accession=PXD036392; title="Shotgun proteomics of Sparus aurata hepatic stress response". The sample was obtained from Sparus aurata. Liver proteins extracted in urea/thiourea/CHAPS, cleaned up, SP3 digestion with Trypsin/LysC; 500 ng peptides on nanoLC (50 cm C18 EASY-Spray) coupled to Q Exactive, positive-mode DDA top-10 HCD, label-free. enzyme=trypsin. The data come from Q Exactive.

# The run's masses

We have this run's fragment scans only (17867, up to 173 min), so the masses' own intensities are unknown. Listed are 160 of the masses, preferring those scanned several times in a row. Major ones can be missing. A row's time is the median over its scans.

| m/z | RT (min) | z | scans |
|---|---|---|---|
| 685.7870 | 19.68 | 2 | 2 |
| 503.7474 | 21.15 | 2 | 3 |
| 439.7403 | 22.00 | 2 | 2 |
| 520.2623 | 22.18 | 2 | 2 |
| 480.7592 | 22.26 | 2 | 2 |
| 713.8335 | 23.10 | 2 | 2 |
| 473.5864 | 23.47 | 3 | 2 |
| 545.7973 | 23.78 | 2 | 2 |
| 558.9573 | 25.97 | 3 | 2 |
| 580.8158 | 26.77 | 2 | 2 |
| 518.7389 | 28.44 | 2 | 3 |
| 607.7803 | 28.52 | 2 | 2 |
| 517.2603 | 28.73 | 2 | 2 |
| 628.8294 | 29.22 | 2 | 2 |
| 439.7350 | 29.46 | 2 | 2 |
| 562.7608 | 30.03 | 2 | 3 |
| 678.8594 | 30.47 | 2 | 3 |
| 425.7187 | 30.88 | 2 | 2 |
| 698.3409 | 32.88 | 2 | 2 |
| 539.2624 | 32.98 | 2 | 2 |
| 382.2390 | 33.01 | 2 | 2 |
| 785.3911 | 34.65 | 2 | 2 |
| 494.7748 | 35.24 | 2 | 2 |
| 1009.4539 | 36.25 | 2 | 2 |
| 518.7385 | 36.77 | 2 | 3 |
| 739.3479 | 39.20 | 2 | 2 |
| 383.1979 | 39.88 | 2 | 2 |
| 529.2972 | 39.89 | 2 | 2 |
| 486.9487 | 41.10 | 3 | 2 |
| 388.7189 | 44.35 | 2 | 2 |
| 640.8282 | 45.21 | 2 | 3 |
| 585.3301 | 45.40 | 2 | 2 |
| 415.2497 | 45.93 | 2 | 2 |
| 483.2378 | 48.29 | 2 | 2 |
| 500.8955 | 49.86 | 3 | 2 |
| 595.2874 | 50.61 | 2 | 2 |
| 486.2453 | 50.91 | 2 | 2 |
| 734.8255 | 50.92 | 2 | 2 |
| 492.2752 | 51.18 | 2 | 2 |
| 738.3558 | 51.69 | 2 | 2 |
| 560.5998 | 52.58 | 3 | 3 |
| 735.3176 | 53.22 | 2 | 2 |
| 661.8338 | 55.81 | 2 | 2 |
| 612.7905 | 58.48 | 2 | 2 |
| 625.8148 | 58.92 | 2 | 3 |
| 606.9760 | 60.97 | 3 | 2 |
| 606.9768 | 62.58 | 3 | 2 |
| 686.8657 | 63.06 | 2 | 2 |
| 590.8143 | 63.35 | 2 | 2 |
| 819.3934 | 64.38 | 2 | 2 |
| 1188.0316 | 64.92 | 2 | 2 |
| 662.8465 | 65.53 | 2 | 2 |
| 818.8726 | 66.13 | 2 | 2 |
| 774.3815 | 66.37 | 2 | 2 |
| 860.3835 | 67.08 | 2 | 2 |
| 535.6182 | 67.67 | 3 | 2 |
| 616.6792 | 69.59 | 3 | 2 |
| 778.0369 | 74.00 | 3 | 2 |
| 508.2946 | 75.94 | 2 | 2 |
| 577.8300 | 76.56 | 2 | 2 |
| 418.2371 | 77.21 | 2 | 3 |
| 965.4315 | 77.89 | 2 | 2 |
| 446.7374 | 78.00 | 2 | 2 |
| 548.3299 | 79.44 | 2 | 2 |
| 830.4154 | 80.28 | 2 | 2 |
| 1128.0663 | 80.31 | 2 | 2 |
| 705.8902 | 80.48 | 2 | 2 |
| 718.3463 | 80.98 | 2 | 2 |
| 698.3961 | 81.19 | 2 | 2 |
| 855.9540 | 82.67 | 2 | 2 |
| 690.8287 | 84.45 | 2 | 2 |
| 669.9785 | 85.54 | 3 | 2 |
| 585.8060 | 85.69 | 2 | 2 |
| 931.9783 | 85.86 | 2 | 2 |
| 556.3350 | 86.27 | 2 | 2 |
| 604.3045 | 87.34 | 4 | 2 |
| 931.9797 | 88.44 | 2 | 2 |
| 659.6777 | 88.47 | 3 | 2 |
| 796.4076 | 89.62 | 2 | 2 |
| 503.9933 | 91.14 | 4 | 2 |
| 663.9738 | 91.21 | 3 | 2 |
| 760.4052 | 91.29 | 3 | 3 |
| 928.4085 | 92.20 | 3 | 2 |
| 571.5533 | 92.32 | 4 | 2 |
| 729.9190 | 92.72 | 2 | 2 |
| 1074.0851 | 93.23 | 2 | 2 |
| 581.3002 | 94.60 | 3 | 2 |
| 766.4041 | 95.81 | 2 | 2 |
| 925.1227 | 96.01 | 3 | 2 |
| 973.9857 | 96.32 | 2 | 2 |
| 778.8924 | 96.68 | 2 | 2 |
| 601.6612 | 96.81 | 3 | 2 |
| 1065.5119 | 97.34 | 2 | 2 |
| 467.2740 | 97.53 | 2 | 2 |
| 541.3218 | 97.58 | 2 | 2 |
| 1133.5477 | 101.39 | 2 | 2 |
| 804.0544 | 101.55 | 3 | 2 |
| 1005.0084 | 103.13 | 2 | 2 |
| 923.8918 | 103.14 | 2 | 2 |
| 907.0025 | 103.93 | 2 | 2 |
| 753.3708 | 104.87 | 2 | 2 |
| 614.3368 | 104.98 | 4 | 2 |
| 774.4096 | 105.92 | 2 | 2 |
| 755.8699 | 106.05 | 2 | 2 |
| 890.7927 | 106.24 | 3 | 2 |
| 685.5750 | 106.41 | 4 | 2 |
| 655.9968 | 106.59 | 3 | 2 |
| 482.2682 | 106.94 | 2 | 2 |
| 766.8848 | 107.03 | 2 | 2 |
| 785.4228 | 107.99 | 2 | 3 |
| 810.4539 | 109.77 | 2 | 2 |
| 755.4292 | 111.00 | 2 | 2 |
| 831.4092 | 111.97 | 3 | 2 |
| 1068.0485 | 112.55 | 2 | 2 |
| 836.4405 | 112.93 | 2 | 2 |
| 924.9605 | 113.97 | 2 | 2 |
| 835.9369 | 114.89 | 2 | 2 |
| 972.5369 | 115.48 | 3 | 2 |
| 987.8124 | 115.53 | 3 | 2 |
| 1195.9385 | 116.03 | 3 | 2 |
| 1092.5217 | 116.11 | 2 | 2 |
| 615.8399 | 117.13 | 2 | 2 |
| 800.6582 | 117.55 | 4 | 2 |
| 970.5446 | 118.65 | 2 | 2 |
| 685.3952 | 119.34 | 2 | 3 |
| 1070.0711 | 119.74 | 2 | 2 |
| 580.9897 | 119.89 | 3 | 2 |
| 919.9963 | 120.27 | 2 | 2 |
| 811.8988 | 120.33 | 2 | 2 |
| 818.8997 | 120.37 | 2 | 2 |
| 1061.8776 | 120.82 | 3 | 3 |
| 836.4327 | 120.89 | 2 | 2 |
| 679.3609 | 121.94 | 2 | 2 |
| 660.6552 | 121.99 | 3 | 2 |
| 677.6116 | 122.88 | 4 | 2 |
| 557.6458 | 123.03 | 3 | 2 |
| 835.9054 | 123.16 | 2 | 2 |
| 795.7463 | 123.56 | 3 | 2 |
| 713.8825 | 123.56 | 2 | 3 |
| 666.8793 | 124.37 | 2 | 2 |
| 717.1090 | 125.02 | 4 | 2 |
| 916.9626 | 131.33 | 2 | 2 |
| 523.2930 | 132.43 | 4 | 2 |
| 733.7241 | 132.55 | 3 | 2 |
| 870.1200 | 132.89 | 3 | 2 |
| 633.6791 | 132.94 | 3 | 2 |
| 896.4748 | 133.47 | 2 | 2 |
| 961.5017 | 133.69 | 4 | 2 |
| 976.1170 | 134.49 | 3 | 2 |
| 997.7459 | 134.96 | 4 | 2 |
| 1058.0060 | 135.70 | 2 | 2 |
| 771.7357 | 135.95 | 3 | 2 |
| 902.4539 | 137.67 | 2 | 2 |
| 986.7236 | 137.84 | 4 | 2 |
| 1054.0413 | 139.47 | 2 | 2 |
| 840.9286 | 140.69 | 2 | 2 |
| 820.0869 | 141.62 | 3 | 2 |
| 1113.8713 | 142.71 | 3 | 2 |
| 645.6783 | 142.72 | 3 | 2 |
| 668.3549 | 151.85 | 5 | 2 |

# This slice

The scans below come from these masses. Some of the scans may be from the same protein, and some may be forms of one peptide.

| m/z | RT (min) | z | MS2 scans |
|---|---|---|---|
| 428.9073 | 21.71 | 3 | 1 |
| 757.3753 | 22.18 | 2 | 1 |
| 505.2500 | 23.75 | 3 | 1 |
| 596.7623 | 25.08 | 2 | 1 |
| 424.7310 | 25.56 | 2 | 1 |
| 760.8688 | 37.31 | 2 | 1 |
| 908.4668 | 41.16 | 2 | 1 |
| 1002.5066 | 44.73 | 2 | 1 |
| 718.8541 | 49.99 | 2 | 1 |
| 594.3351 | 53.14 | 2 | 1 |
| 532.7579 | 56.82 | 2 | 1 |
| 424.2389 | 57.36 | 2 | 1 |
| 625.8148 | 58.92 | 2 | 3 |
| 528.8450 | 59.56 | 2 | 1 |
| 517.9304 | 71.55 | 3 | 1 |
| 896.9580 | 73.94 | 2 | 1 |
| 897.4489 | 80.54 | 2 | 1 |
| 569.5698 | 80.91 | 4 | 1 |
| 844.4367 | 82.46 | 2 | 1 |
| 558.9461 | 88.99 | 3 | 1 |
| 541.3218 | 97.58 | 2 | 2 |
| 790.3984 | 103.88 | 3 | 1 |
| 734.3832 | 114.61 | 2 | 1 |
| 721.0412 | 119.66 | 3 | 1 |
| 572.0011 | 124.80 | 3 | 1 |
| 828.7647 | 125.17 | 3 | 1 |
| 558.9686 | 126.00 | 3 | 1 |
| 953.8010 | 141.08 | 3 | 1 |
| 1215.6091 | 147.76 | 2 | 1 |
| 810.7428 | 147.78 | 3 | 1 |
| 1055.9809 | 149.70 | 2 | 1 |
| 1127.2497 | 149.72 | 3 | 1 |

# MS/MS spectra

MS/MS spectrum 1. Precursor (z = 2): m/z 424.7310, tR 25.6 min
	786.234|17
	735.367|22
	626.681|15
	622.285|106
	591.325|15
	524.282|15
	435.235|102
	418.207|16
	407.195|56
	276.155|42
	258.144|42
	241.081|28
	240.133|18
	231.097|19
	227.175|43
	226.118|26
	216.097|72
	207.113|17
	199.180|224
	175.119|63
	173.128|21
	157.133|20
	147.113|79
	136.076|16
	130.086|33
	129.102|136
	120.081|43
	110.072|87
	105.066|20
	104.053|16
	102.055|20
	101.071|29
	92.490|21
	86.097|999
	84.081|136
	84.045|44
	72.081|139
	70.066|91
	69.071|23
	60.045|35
Fragment ions:
immonium L/I	86.097
a2	199.180
y1-H2O	129.102
immonium K-NH3	84.081
y5	622.285
y1	147.113
internal SQ	216.097
y3	407.195
immonium E-H2O	84.045
b2	227.175
y2	276.155
y2-H2O	258.144
immonium S	60.045
y1-NH3	130.086
immonium Q	101.071
y6	735.367
immonium E	102.055
immonium M	104.053
First choice: ILSQMEK - more likely than not
Protein: Aspartate aminotransferase (GOT1, A0A671WT87), if the peptide is right

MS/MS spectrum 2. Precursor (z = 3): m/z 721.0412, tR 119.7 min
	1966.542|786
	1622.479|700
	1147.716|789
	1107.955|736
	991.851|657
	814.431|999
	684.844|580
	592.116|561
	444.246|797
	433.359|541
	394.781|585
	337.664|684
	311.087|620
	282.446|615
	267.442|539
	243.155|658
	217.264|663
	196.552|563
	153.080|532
Fragment ions: -
First choice: none found

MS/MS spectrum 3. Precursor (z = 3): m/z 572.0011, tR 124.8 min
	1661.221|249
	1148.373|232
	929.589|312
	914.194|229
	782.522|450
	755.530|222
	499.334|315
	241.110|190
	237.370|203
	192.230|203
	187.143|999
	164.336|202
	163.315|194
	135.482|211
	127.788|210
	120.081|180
Fragment ions:
a2	187.143
y7	782.522
y4	499.334
y8	929.589
immonium F	120.081
First choice: TLEAEQIFGLLPVRK - about even
Protein: Alpha-2-macroglobulin-like (LOC115574604, A0A671U9S6), if the peptide is right

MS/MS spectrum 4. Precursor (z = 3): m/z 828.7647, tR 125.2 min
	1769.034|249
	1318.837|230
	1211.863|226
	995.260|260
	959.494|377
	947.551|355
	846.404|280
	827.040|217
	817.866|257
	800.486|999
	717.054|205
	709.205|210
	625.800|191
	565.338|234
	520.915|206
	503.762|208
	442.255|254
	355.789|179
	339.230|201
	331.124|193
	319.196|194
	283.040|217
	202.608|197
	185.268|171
Fragment ions:
y8	800.486
b9	959.494
y9	947.551
b8	846.404
y3	319.196
First choice: VHTQGPPEIFSDTQFPSLLATAK - about even
Protein: Carnitine deficiency-associated gene expressed in ventricle 3 (CDV3, A0A671XH40), if the peptide is right

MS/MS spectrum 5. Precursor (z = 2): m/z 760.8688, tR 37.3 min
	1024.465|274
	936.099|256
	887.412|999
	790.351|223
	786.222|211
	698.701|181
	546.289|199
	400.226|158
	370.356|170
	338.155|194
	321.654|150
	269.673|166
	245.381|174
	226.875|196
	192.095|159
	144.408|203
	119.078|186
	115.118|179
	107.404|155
Fragment ions:
y7	887.412
y8	1024.465
y6	790.351
y4	546.289
y3-NH3	400.226
First choice: GSAPIAHPEDELER - highly likely
Protein: LIM domain containing preferred translocation partner in lipoma (LPP, A0A671UUK3)

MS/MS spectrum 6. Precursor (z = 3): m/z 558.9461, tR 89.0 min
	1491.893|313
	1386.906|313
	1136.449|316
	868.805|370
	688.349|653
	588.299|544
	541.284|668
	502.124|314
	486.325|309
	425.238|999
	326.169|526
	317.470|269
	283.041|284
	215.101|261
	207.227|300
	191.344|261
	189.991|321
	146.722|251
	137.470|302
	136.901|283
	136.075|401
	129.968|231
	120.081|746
Fragment ions:
b4	541.284
y10²⁺	688.349
First choice: [Acetyl]-WAQLRWTWC[Carbamidomethyl]PTK - less likely
Protein: Serine/threonine-protein kinase receptor (TGFBR2, A0A671XL66), if the peptide is right

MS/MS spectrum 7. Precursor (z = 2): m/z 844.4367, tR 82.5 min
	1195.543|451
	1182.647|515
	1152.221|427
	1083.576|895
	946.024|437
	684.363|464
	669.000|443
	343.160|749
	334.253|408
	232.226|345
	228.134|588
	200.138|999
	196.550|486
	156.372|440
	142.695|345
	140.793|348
Fragment ions:
a2	200.138
y10	1083.576
b3	343.160
b2	228.134
y11	1182.647
y6	684.363
First choice: NIDYVAQSIHEAVTK - highly likely
Protein: Aspartate aminotransferase (GOT1, A0A671WT87)

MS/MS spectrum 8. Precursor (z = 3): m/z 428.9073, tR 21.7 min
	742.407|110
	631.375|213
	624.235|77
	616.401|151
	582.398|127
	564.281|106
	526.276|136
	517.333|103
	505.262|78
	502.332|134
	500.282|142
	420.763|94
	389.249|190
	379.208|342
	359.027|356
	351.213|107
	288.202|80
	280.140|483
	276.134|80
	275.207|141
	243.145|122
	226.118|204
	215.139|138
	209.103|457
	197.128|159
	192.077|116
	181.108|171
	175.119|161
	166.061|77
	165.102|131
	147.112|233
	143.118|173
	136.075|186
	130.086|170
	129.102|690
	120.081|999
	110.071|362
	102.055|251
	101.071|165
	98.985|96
Fragment ions:
immonium F	120.081
y1-H2O	129.102
b3	280.140
b2	209.103
immonium H	110.071
b4	379.208
immonium E	102.055
y1	147.112
y5	631.375
y3	389.249
a2	181.108
y1-NH3	130.086
immonium Q	101.071
y2	275.207
b5	526.276
y4	502.332
internal NK	243.145
y6-NH3	742.407
a4	351.213
internal FQ	276.134
First choice: AHAVFQEINKK - almost certain
Protein: Podocan (PODN, A0A671UXV7)

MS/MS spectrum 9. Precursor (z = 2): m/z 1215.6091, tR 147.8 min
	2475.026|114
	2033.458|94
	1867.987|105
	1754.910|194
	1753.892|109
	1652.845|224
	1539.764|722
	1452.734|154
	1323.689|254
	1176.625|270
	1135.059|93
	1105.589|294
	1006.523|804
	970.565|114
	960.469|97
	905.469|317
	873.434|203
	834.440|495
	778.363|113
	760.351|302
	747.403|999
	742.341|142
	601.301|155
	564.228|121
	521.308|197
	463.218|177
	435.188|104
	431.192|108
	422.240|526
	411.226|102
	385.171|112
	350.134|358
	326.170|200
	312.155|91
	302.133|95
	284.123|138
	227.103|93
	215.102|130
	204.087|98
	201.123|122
Fragment ions:
y6	747.403
y9	1006.523
y14	1539.764
y3	422.240
y7	834.440
internal SFD	350.134
y8	905.469
b7-H2O	760.351
y10	1105.589
y11	1176.625
y12	1323.689
y15	1652.845
b8-H2O	873.434
internal PEV	326.170
y4	521.308
y16 M+1	1754.910
internal SFDL	463.218
internal PEVFQ	601.301
y13	1452.734
b3-H2O	284.123
b2	215.102
internal IS	201.123
b5	564.228
b7	778.363
internal ASPE	385.171
y16	1753.892
b4-H2O	431.192
internal SEFA	435.188
b9-H2O	960.469
b3	302.133
internal PE	227.103
First choice: DVSFDLTISEFAVTASPEVFQK - almost certain
Protein: Protein disulfide-isomerase (LOC115582785, A0A671XF97)

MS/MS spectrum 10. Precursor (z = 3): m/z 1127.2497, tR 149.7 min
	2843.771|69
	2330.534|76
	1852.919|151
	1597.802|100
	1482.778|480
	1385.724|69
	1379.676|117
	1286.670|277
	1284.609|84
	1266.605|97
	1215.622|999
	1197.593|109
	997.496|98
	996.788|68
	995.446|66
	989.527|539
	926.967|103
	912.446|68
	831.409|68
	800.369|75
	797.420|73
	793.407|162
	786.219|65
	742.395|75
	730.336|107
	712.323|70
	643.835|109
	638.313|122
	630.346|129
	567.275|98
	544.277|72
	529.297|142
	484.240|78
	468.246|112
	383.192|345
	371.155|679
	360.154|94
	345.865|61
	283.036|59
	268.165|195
Fragment ions: -
First choice: no reliable match

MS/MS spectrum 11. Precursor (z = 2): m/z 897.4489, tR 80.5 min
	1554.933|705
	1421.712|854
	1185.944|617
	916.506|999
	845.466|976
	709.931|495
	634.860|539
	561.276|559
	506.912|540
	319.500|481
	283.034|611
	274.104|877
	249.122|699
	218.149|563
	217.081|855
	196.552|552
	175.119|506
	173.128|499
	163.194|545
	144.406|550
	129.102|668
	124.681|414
Fragment ions:
y9	916.506
y8	845.466
b3	274.104
b2	217.081
y13	1421.712
y1-H2O	129.102
y2	218.149
First choice: TDGVTFEQAN[Deamidated]GTQIIAK - more likely than not
Protein: Phospholipase A2-activating protein (PLAA, A0A671YXC1), if the peptide is right

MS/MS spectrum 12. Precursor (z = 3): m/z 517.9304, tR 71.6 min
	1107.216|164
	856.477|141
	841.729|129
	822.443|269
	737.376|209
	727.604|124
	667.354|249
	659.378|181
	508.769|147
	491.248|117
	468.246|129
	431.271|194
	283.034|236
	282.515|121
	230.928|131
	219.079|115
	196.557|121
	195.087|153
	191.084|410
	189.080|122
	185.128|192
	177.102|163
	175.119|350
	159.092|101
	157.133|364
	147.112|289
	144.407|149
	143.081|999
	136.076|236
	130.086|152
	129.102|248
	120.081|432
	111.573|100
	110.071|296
Fragment ions:
immonium F	120.081
a2	191.084
y1	175.119
immonium H	110.071
y6	822.443
y11²⁺	667.354
immonium Y	136.076
y3	431.271
y5	659.378
y8²⁺	508.769
b2	219.079
First choice: SMGFIGHYLDQKR - highly likely
Protein: ATP-citrate synthase (ACLY, A0A671XM43)

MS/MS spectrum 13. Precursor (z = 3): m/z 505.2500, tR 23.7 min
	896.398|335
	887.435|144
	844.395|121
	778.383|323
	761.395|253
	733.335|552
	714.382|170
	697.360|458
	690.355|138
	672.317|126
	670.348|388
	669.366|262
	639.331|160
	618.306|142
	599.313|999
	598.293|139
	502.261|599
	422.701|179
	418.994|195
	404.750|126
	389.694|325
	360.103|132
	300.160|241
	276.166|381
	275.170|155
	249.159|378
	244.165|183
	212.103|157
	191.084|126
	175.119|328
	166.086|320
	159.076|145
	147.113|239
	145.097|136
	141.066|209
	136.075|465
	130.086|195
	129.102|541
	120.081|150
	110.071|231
Fragment ions:
y5	599.313
y4	502.261
b7	697.360
y6	670.348
y2	276.166
y1	175.119
a7	669.366
y5²⁺	300.160
b8²⁺	422.701
b6	598.293
a2	145.097
b8	844.395
First choice: ATDRPGVM[Oxidation]APPETR - almost certain
Protein: Alcohol dehydrogenase 1-like (LOC115566408, A0A671WYC0)

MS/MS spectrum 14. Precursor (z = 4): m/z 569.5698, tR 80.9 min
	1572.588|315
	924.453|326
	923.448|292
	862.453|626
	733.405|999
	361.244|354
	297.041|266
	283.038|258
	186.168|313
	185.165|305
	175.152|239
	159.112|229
Fragment ions:
y7	733.405
y8	862.453
y3	361.244
First choice: KVGGMTKPTTLISVEGDTVTLK - about even
Protein: Cellular retinoic acid-binding protein 1 (H-FABP, M9P0N9), if the peptide is right

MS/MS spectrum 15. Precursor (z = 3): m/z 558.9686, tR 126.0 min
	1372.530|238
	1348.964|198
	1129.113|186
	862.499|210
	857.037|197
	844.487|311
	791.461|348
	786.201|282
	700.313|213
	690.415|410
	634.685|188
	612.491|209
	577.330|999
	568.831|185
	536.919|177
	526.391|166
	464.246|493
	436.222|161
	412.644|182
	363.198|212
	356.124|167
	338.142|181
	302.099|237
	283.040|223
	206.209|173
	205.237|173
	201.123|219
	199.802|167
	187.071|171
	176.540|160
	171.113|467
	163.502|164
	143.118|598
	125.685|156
Fragment ions:
y5	577.330
a2	143.118
y4	464.246
b2	171.113
y6	690.415
y7	791.461
y8-H2O	844.487
internal DGE	302.099
b7	700.313
y3	363.198
y8	862.499
internal GE	187.071
First choice: AVEVDGELATILTSTR - almost certain
Protein: a variant or close relative of Arsenite methyltransferase (AS3MT, A0A671TYC6)

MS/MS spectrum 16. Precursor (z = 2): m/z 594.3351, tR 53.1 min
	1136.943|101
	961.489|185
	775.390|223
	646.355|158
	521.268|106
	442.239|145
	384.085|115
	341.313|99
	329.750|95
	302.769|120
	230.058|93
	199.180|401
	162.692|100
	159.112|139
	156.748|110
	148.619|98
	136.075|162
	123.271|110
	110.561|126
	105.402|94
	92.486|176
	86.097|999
Fragment ions:
immonium L/I	86.097
a2	199.180
y8	775.390
y10	961.489
y7	646.355
First choice: IISVEGNLASGK - highly likely
Protein: NADH dehydrogenase [ubiquinone] 1 alpha subcomplex subunit 10, mitochondrial (NDUFA10, A0A671Z3N4)

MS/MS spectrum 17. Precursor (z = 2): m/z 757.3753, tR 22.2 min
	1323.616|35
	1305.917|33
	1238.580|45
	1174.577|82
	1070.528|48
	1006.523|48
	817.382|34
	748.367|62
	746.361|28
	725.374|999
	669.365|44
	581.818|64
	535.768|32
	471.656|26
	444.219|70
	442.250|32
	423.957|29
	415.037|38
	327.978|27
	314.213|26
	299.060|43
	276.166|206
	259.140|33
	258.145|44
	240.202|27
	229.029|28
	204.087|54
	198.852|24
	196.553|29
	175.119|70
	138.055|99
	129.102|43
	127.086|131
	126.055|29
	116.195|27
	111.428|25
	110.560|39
Fragment ions:
precursor-CH4SO²⁺	725.374
y2	276.166
b12-CH4SO	1174.577
b4	444.219
y1	175.119
precursor-H2O²⁺	748.367
y10	1070.528
b12	1238.580
y7	817.382
y2-NH3	259.140
y10²⁺	535.768
First choice: ATDRPGVM[Oxidation]APPETR - highly likely
Protein: Alcohol dehydrogenase 1-like (LOC115566408, A0A671WYC0)

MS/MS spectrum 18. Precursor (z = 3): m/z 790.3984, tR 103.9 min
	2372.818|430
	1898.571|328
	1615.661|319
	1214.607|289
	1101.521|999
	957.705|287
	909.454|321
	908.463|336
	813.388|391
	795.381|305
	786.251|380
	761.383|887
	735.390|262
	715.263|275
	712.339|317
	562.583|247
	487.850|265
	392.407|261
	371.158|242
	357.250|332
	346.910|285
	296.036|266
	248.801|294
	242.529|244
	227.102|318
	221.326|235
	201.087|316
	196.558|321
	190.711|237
Fragment ions:
y9	1101.521
y6	761.383
b7	813.388
b8-H2O	908.463
b8-NH3	909.454
b6	712.339
b7-H2O	795.381
y10	1214.607
First choice: DAHQFLTITQIPENPPEYQK - highly likely
Protein: Terpene cyclase/mutase family member (LSS, A0A671UA05)

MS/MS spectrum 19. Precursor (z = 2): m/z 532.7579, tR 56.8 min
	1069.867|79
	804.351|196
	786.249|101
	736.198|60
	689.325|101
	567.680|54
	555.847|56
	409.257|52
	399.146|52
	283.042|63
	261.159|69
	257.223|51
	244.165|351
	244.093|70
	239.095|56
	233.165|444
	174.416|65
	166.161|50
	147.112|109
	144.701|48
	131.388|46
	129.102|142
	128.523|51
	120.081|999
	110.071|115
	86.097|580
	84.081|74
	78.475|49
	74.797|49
Fragment ions:
immonium F	120.081
immonium L/I	86.097
a2	233.165
y2	244.165
y8	804.351
y1-H2O	129.102
y1	147.112
y7	689.325
immonium K-NH3	84.081
internal DAG	244.093
b2	261.159
First choice: FLDAGGEMPK - highly likely
Protein: Protein disulfide-isomerase (LOC115582785, A0A671XF97)

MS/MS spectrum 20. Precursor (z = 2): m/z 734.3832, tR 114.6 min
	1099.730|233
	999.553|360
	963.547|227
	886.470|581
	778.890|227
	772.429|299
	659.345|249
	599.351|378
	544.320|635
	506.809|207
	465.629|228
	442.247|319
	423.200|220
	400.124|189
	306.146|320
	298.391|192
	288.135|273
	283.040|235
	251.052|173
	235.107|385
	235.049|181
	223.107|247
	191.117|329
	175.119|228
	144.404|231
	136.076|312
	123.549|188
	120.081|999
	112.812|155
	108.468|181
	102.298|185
Fragment ions:
immonium F	120.081
y6	544.320
y9	886.470
internal FS	235.107
y10	999.553
a2	191.117
b3	306.146
immonium Y	136.076
y8	772.429
b3-H2O	288.135
y7	659.345
y1	175.119
First choice: AFSYINLDGVVGGR - almost certain
Protein: Transferrin receptor protein 1 (LOC115573414, A0A671UQF5)

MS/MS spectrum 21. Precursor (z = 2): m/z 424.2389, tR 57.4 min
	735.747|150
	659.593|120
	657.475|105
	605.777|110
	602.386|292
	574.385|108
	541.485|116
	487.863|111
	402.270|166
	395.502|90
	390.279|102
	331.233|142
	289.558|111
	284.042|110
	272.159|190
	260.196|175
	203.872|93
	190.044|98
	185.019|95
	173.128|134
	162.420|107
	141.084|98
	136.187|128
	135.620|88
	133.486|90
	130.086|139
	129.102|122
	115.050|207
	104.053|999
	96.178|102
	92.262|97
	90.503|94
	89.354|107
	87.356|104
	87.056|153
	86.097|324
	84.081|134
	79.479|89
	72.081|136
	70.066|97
Fragment ions:
immonium M	104.053
immonium L/I	86.097
y6	602.386
b2	115.050
internal SLA	272.159
y2	260.196
y4	402.270
a2	87.056
y3	331.233
y1-NH3	130.086
immonium K-NH3	84.081
y1-H2O	129.102
First choice: GGMSLAALK - almost certain
Protein: Si:ch211-103n10.5 (A0A671UFC2)

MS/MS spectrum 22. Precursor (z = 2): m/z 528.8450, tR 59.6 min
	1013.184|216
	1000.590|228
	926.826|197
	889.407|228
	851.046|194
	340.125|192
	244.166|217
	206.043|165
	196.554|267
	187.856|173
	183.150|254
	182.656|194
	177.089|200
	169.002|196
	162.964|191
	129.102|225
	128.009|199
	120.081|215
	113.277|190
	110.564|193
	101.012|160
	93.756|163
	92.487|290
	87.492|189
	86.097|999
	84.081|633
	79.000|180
Fragment ions:
immonium L/I	86.097
immonium K-NH3	84.081
y1-H2O	129.102
y2	244.166
immonium F	120.081
First choice: KPLIIFTPK - about even
Protein: 2-oxoglutarate dehydrogenase complex component E1 (OGDH, A0A671TLQ0), if the peptide is right

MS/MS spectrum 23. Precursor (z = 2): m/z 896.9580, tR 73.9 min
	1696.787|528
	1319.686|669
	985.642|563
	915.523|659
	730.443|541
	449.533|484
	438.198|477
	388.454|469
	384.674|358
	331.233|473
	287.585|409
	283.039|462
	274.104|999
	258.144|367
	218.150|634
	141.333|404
Fragment ions:
b3	274.104
y12	1319.686
y9	915.523
y2	218.150
y7	730.443
y3	331.233
internal GVT	258.144
First choice: TDGVTFEQANGTQIIAK - highly likely
Protein: Phospholipase A2-activating protein (PLAA, A0A671YXC1)

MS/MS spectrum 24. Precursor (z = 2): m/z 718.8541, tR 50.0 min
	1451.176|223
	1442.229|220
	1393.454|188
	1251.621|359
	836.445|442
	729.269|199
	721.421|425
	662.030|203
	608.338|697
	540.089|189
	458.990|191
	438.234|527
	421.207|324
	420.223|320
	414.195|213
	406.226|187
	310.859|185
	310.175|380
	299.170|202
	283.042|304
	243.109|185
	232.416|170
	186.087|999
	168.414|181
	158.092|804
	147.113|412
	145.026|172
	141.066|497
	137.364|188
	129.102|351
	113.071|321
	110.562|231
Fragment ions:
b2	186.087
a2	158.092
y5	608.338
y3	438.234
y7	836.445
y6	721.421
y1	147.113
y2	310.175
y11	1251.621
y1-H2O	129.102
y3-NH3	421.207
y3-H2O	420.223
internal QDLG	414.195
internal GIQ	299.170
b3	243.109
First choice: NAGTEQDLGIQYK - almost certain
Protein: Catenin alpha-1 (ctnna1, A0A671TZE5)

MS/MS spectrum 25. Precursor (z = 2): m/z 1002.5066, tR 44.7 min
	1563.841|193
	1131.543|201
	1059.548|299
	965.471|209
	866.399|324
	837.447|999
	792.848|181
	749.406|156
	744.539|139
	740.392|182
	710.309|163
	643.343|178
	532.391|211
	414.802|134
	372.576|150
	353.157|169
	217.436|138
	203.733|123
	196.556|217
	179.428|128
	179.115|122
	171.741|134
Fragment ions:
y9	837.447
b8	866.399
b9	965.471
y8	740.392
y7	643.343
internal SHQ	353.157
b6	710.309
First choice: [Acetyl]-SVESHQGVVTTPPPPSGGTK - highly likely
Protein: Adducin 3 (gamma) a (ADD3, A0A671W637)

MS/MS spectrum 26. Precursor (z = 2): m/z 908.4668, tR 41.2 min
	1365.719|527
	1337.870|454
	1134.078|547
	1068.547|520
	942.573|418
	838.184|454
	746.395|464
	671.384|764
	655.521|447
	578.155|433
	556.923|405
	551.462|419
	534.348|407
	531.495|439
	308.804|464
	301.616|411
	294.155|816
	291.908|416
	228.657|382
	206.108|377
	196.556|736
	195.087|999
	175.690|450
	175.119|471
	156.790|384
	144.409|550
Fragment ions:
b2	195.087
b3	294.155
y7	671.384
y12	1068.547
y1	175.119
b8	746.395
First choice: GHVVGPAQPAGGDPLTGGAR via the M+2 peak - more likely than not
Protein: Phospholipase A2-activating protein (PLAA, A0A671YXC1), if the peptide is right

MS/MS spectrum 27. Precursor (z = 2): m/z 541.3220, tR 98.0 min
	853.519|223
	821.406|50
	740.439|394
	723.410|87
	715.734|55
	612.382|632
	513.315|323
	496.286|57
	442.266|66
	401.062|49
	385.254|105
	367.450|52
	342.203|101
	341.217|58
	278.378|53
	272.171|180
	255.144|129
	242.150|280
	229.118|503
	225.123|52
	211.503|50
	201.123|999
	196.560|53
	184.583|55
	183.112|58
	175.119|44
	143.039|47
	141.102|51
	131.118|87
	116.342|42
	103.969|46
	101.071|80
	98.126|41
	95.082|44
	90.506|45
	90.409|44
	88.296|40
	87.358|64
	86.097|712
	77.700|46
Fragment ions:
a2	201.123
immonium L/I	86.097
y5	612.382
b2	229.118
y6	740.439
y4	513.315
internal LQ	242.150
y7	853.519
y2	272.171
y2-NH3	255.144
y3	385.254
b3	342.203
y6-NH3	723.410
immonium Q	101.071
internal LQV	341.217
y4-NH3	496.286
y1	175.119
First choice: DILQVQLPR - almost certain
Protein: Probable imidazolonepropionase (AMDHD1, A0A671WWB4)

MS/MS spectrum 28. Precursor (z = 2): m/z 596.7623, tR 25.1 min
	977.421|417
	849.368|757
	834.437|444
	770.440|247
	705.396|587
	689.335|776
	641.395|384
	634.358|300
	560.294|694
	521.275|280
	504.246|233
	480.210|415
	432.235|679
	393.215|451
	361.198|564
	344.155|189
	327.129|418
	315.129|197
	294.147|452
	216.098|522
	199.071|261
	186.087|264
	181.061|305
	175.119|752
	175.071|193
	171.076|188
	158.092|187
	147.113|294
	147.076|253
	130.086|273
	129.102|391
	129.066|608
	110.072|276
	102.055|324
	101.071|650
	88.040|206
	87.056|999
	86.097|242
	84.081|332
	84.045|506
Fragment ions:
immonium N	87.056
y5	689.335
y6	849.368
y1	175.119
y4	560.294
y3	432.235
immonium Q	101.071
y2	361.198
b2	216.098
immonium E-H2O	84.045
b3-NH3	327.129
y7	977.421
y7-H2O²⁺	480.210
immonium E	102.055
b2-NH3	199.071
b3	344.155
y1-NH3	158.092
First choice: TNQC[Carbamidomethyl]EQAWR - almost certain
Protein: Alcohol dehydrogenase 1-like (LOC115566408, A0A671WYC0)
Likely interfering peptide: SSNAEAIQVM[Oxidation]K, 2+, precursor 597.30. Ions: y1 147.113, b2 175.071, y2 294.147, y3 393.215, y4 521.275, y5 634.358, y6 705.396, y7 834.437

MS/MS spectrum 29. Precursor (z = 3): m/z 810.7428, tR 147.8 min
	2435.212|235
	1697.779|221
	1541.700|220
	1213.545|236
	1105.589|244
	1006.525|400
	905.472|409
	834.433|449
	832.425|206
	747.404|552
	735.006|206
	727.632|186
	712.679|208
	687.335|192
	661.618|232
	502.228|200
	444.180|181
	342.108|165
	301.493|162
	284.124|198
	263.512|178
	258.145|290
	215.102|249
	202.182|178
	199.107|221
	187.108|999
Same neutral mass as scan 9, at another charge and at about the same time. Shared peaks include scan 9's b2, y6, y7, y8, y9 and y10.
Fragment ions:
a2	187.108
y6	747.404
y7	834.433
y8	905.472
y9	1006.525
y2-NH3	258.145
b2	215.102
y10	1105.589
b3-H2O	284.124
First choice: DVSFDLTISEFAVTASPEVFQK - highly likely
Protein: Protein disulfide-isomerase (LOC115582785, A0A671XF97)

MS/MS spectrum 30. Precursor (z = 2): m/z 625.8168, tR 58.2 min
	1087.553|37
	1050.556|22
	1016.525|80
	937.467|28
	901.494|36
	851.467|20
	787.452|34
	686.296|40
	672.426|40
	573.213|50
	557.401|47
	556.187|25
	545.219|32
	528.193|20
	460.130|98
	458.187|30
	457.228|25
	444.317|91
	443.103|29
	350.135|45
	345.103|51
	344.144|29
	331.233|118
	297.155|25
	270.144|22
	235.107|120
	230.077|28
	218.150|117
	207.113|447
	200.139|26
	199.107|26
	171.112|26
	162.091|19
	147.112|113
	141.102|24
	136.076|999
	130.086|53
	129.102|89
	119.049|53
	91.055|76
Fragment ions:
immonium Y	136.076
a2	207.113
b2	235.107
y3	331.233
y2	218.150
y1	147.112
internal DNDD	460.130
y4	444.317
y1-H2O	129.102
y9	1016.525
y1-NH3	130.086
internal DND	345.103
y5	557.401
b3	350.135
y6	672.426
y10	1087.553
y8	901.494
y7	787.452
internal NDDI	458.187
internal DDI	344.144
internal DN	230.077
y2-H2O	200.139
internal DDII	457.228
First choice: YADNDDIIIAK - almost certain
Protein: Protein disulfide-isomerase (LOC115582785, A0A671XF97)

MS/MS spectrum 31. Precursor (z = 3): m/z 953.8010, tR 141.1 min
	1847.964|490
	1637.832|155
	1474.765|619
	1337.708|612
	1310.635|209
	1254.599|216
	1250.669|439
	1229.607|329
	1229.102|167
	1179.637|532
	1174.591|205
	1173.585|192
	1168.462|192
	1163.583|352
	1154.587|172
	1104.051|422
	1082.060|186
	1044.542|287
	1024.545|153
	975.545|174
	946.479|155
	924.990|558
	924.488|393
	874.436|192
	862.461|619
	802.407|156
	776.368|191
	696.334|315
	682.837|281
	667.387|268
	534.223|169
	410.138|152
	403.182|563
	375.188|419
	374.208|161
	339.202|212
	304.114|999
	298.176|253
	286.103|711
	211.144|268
Fragment ions:
b3	304.114
b3-H2O	286.103
y14	1474.765
y8	862.461
y13	1337.708
b4	403.182
y17²⁺ M+1	924.990
y11	1179.637
y17	1847.964
y12	1250.669
a4	375.188
y17²⁺	924.488
y21²⁺	1163.583
internal LP	211.144
y20²⁺	1082.060
y9	975.545
y21-H2O²⁺	1154.587
b5	534.223
internal PLY	374.208
y15	1637.832
y19²⁺	1024.545
internal MYD	410.138
First choice: STDVMYDSLPLYHSAGFIGITSTIDR - almost certain
Protein: long-chain-fatty-acid--CoA ligase (LOC115587047, A0A671VXI1)
Likely interfering peptide: SPILFLHSEDDHLVPIQVAEQMHEVAVSAQNAER, 4+, precursor 953.23. Ions: b3 298.176, y8 874.436, y10 1044.542, y11 1173.585, b11 1254.599

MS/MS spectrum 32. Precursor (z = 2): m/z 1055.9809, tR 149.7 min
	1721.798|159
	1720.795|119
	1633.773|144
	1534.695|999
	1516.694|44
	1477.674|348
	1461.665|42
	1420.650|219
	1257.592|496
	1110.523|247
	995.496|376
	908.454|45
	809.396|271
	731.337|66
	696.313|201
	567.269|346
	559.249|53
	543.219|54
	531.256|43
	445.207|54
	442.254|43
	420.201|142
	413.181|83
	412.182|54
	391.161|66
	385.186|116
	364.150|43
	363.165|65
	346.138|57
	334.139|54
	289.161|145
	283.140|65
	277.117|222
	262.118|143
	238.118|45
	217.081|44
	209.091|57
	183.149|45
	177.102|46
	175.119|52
Fragment ions:
y14	1534.695
y11	1257.592
y9	995.496
y13	1477.674
y5	567.269
y7	809.396
y10	1110.523
internal FE	277.117
y12	1420.650
y6	696.313
y16 M+1	1721.798
y3	289.161
y15	1633.773
b3	262.118
y4	420.201
y16	1720.795
b4	391.161
a4	363.165
internal FES-H2O	346.138
internal GFE	334.139
b6-H2O	559.249
y1	175.119
y14-H2O	1516.694
internal ES	217.081
internal FES	364.150
First choice: GGFESVGGYFDSVLEFMGGR - almost certain
Protein: Group XIIB secretory phospholipase A2-like protein (PLA2G12B, A0A671TP37)

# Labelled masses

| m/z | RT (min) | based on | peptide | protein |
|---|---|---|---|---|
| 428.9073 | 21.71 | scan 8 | AHAVFQEINKK | PODN |
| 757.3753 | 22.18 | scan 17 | ATDRPGVM[Oxidation]APPETR | Alcohol dehydrogenase 1-like (A0A671WYC0) |
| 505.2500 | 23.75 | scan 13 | ATDRPGVM[Oxidation]APPETR | Alcohol dehydrogenase 1-like (A0A671WYC0) |
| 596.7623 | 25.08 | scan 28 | TNQC[Carbamidomethyl]EQAWR | Alcohol dehydrogenase 1-like (A0A671WYC0) |
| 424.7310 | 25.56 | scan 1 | ILSQMEK (uncertain) | GOT1, if the peptide is right |
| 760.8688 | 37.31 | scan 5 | GSAPIAHPEDELER | LPP |
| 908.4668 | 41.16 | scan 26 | GHVVGPAQPAGGDPLTGGAR via the M+2 peak (uncertain) | PLAA, if the peptide is right |
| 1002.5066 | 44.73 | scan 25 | [Acetyl]-SVESHQGVVTTPPPPSGGTK | ADD3 |
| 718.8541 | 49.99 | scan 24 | NAGTEQDLGIQYK | ctnna1 |
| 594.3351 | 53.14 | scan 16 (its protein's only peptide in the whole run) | IISVEGNLASGK | NDUFA10 (rests on one peptide) |
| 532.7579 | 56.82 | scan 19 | FLDAGGEMPK | Protein disulfide-isomerase (A0A671XF97) |
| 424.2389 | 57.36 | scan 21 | GGMSLAALK | Si:ch211-103n10.5 (A0A671UFC2) |
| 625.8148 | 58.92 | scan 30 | YADNDDIIIAK | Protein disulfide-isomerase (A0A671XF97) |
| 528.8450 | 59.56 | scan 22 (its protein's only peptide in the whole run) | KPLIIFTPK (only a guess) | OGDH, if the peptide is right (rests on one peptide) |
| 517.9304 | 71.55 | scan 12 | SMGFIGHYLDQKR | ACLY |
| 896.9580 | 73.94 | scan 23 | TDGVTFEQANGTQIIAK | PLAA |
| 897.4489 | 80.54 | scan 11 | TDGVTFEQAN[Deamidated]GTQIIAK (uncertain) | PLAA, if the peptide is right |
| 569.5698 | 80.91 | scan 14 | KVGGMTKPTTLISVEGDTVTLK (uncertain) | H-FABP, if the peptide is right |
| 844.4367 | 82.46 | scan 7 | NIDYVAQSIHEAVTK | GOT1 |
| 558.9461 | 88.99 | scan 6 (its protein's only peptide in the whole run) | [Acetyl]-WAQLRWTWC[Carbamidomethyl]PTK (only a guess) | TGFBR2, if the peptide is right (rests on one peptide) |
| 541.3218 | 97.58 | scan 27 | DILQVQLPR | AMDHD1 |
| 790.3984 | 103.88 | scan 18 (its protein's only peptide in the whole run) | DAHQFLTITQIPENPPEYQK | LSS (rests on one peptide) |
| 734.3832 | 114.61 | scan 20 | AFSYINLDGVVGGR | Transferrin receptor protein 1 (A0A671UQF5) |
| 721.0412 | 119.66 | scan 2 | unknown | - |
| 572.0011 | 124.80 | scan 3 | TLEAEQIFGLLPVRK (uncertain) | Alpha-2-macroglobulin-like (A0A671U9S6), if the peptide is right |
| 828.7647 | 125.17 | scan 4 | VHTQGPPEIFSDTQFPSLLATAK (uncertain) | CDV3, if the peptide is right |
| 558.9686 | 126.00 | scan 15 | AVEVDGELATILTSTR | a variant or close relative of AS3MT |
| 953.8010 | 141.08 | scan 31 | STDVMYDSLPLYHSAGFIGITSTIDR | long-chain-fatty-acid--CoA ligase (A0A671VXI1) |
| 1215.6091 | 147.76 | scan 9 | DVSFDLTISEFAVTASPEVFQK | Protein disulfide-isomerase (A0A671XF97) |
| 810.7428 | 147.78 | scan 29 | DVSFDLTISEFAVTASPEVFQK | Protein disulfide-isomerase (A0A671XF97) |
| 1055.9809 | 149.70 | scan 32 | GGFESVGGYFDSVLEFMGGR | PLA2G12B |
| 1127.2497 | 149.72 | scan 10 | unknown | - |

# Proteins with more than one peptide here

- Scans 9, 19, 29 and 30: 3 peptides of Protein disulfide-isomerase (LOC115582785, A0A671XF97). These scans cover residues 221-242, 462-472 and 516-525 of its 586 residues.
- Scans 13, 17 and 28: 2 peptides of Alcohol dehydrogenase 1-like (LOC115566408, A0A671WYC0). These scans cover residues 140-162 of its 409 residues.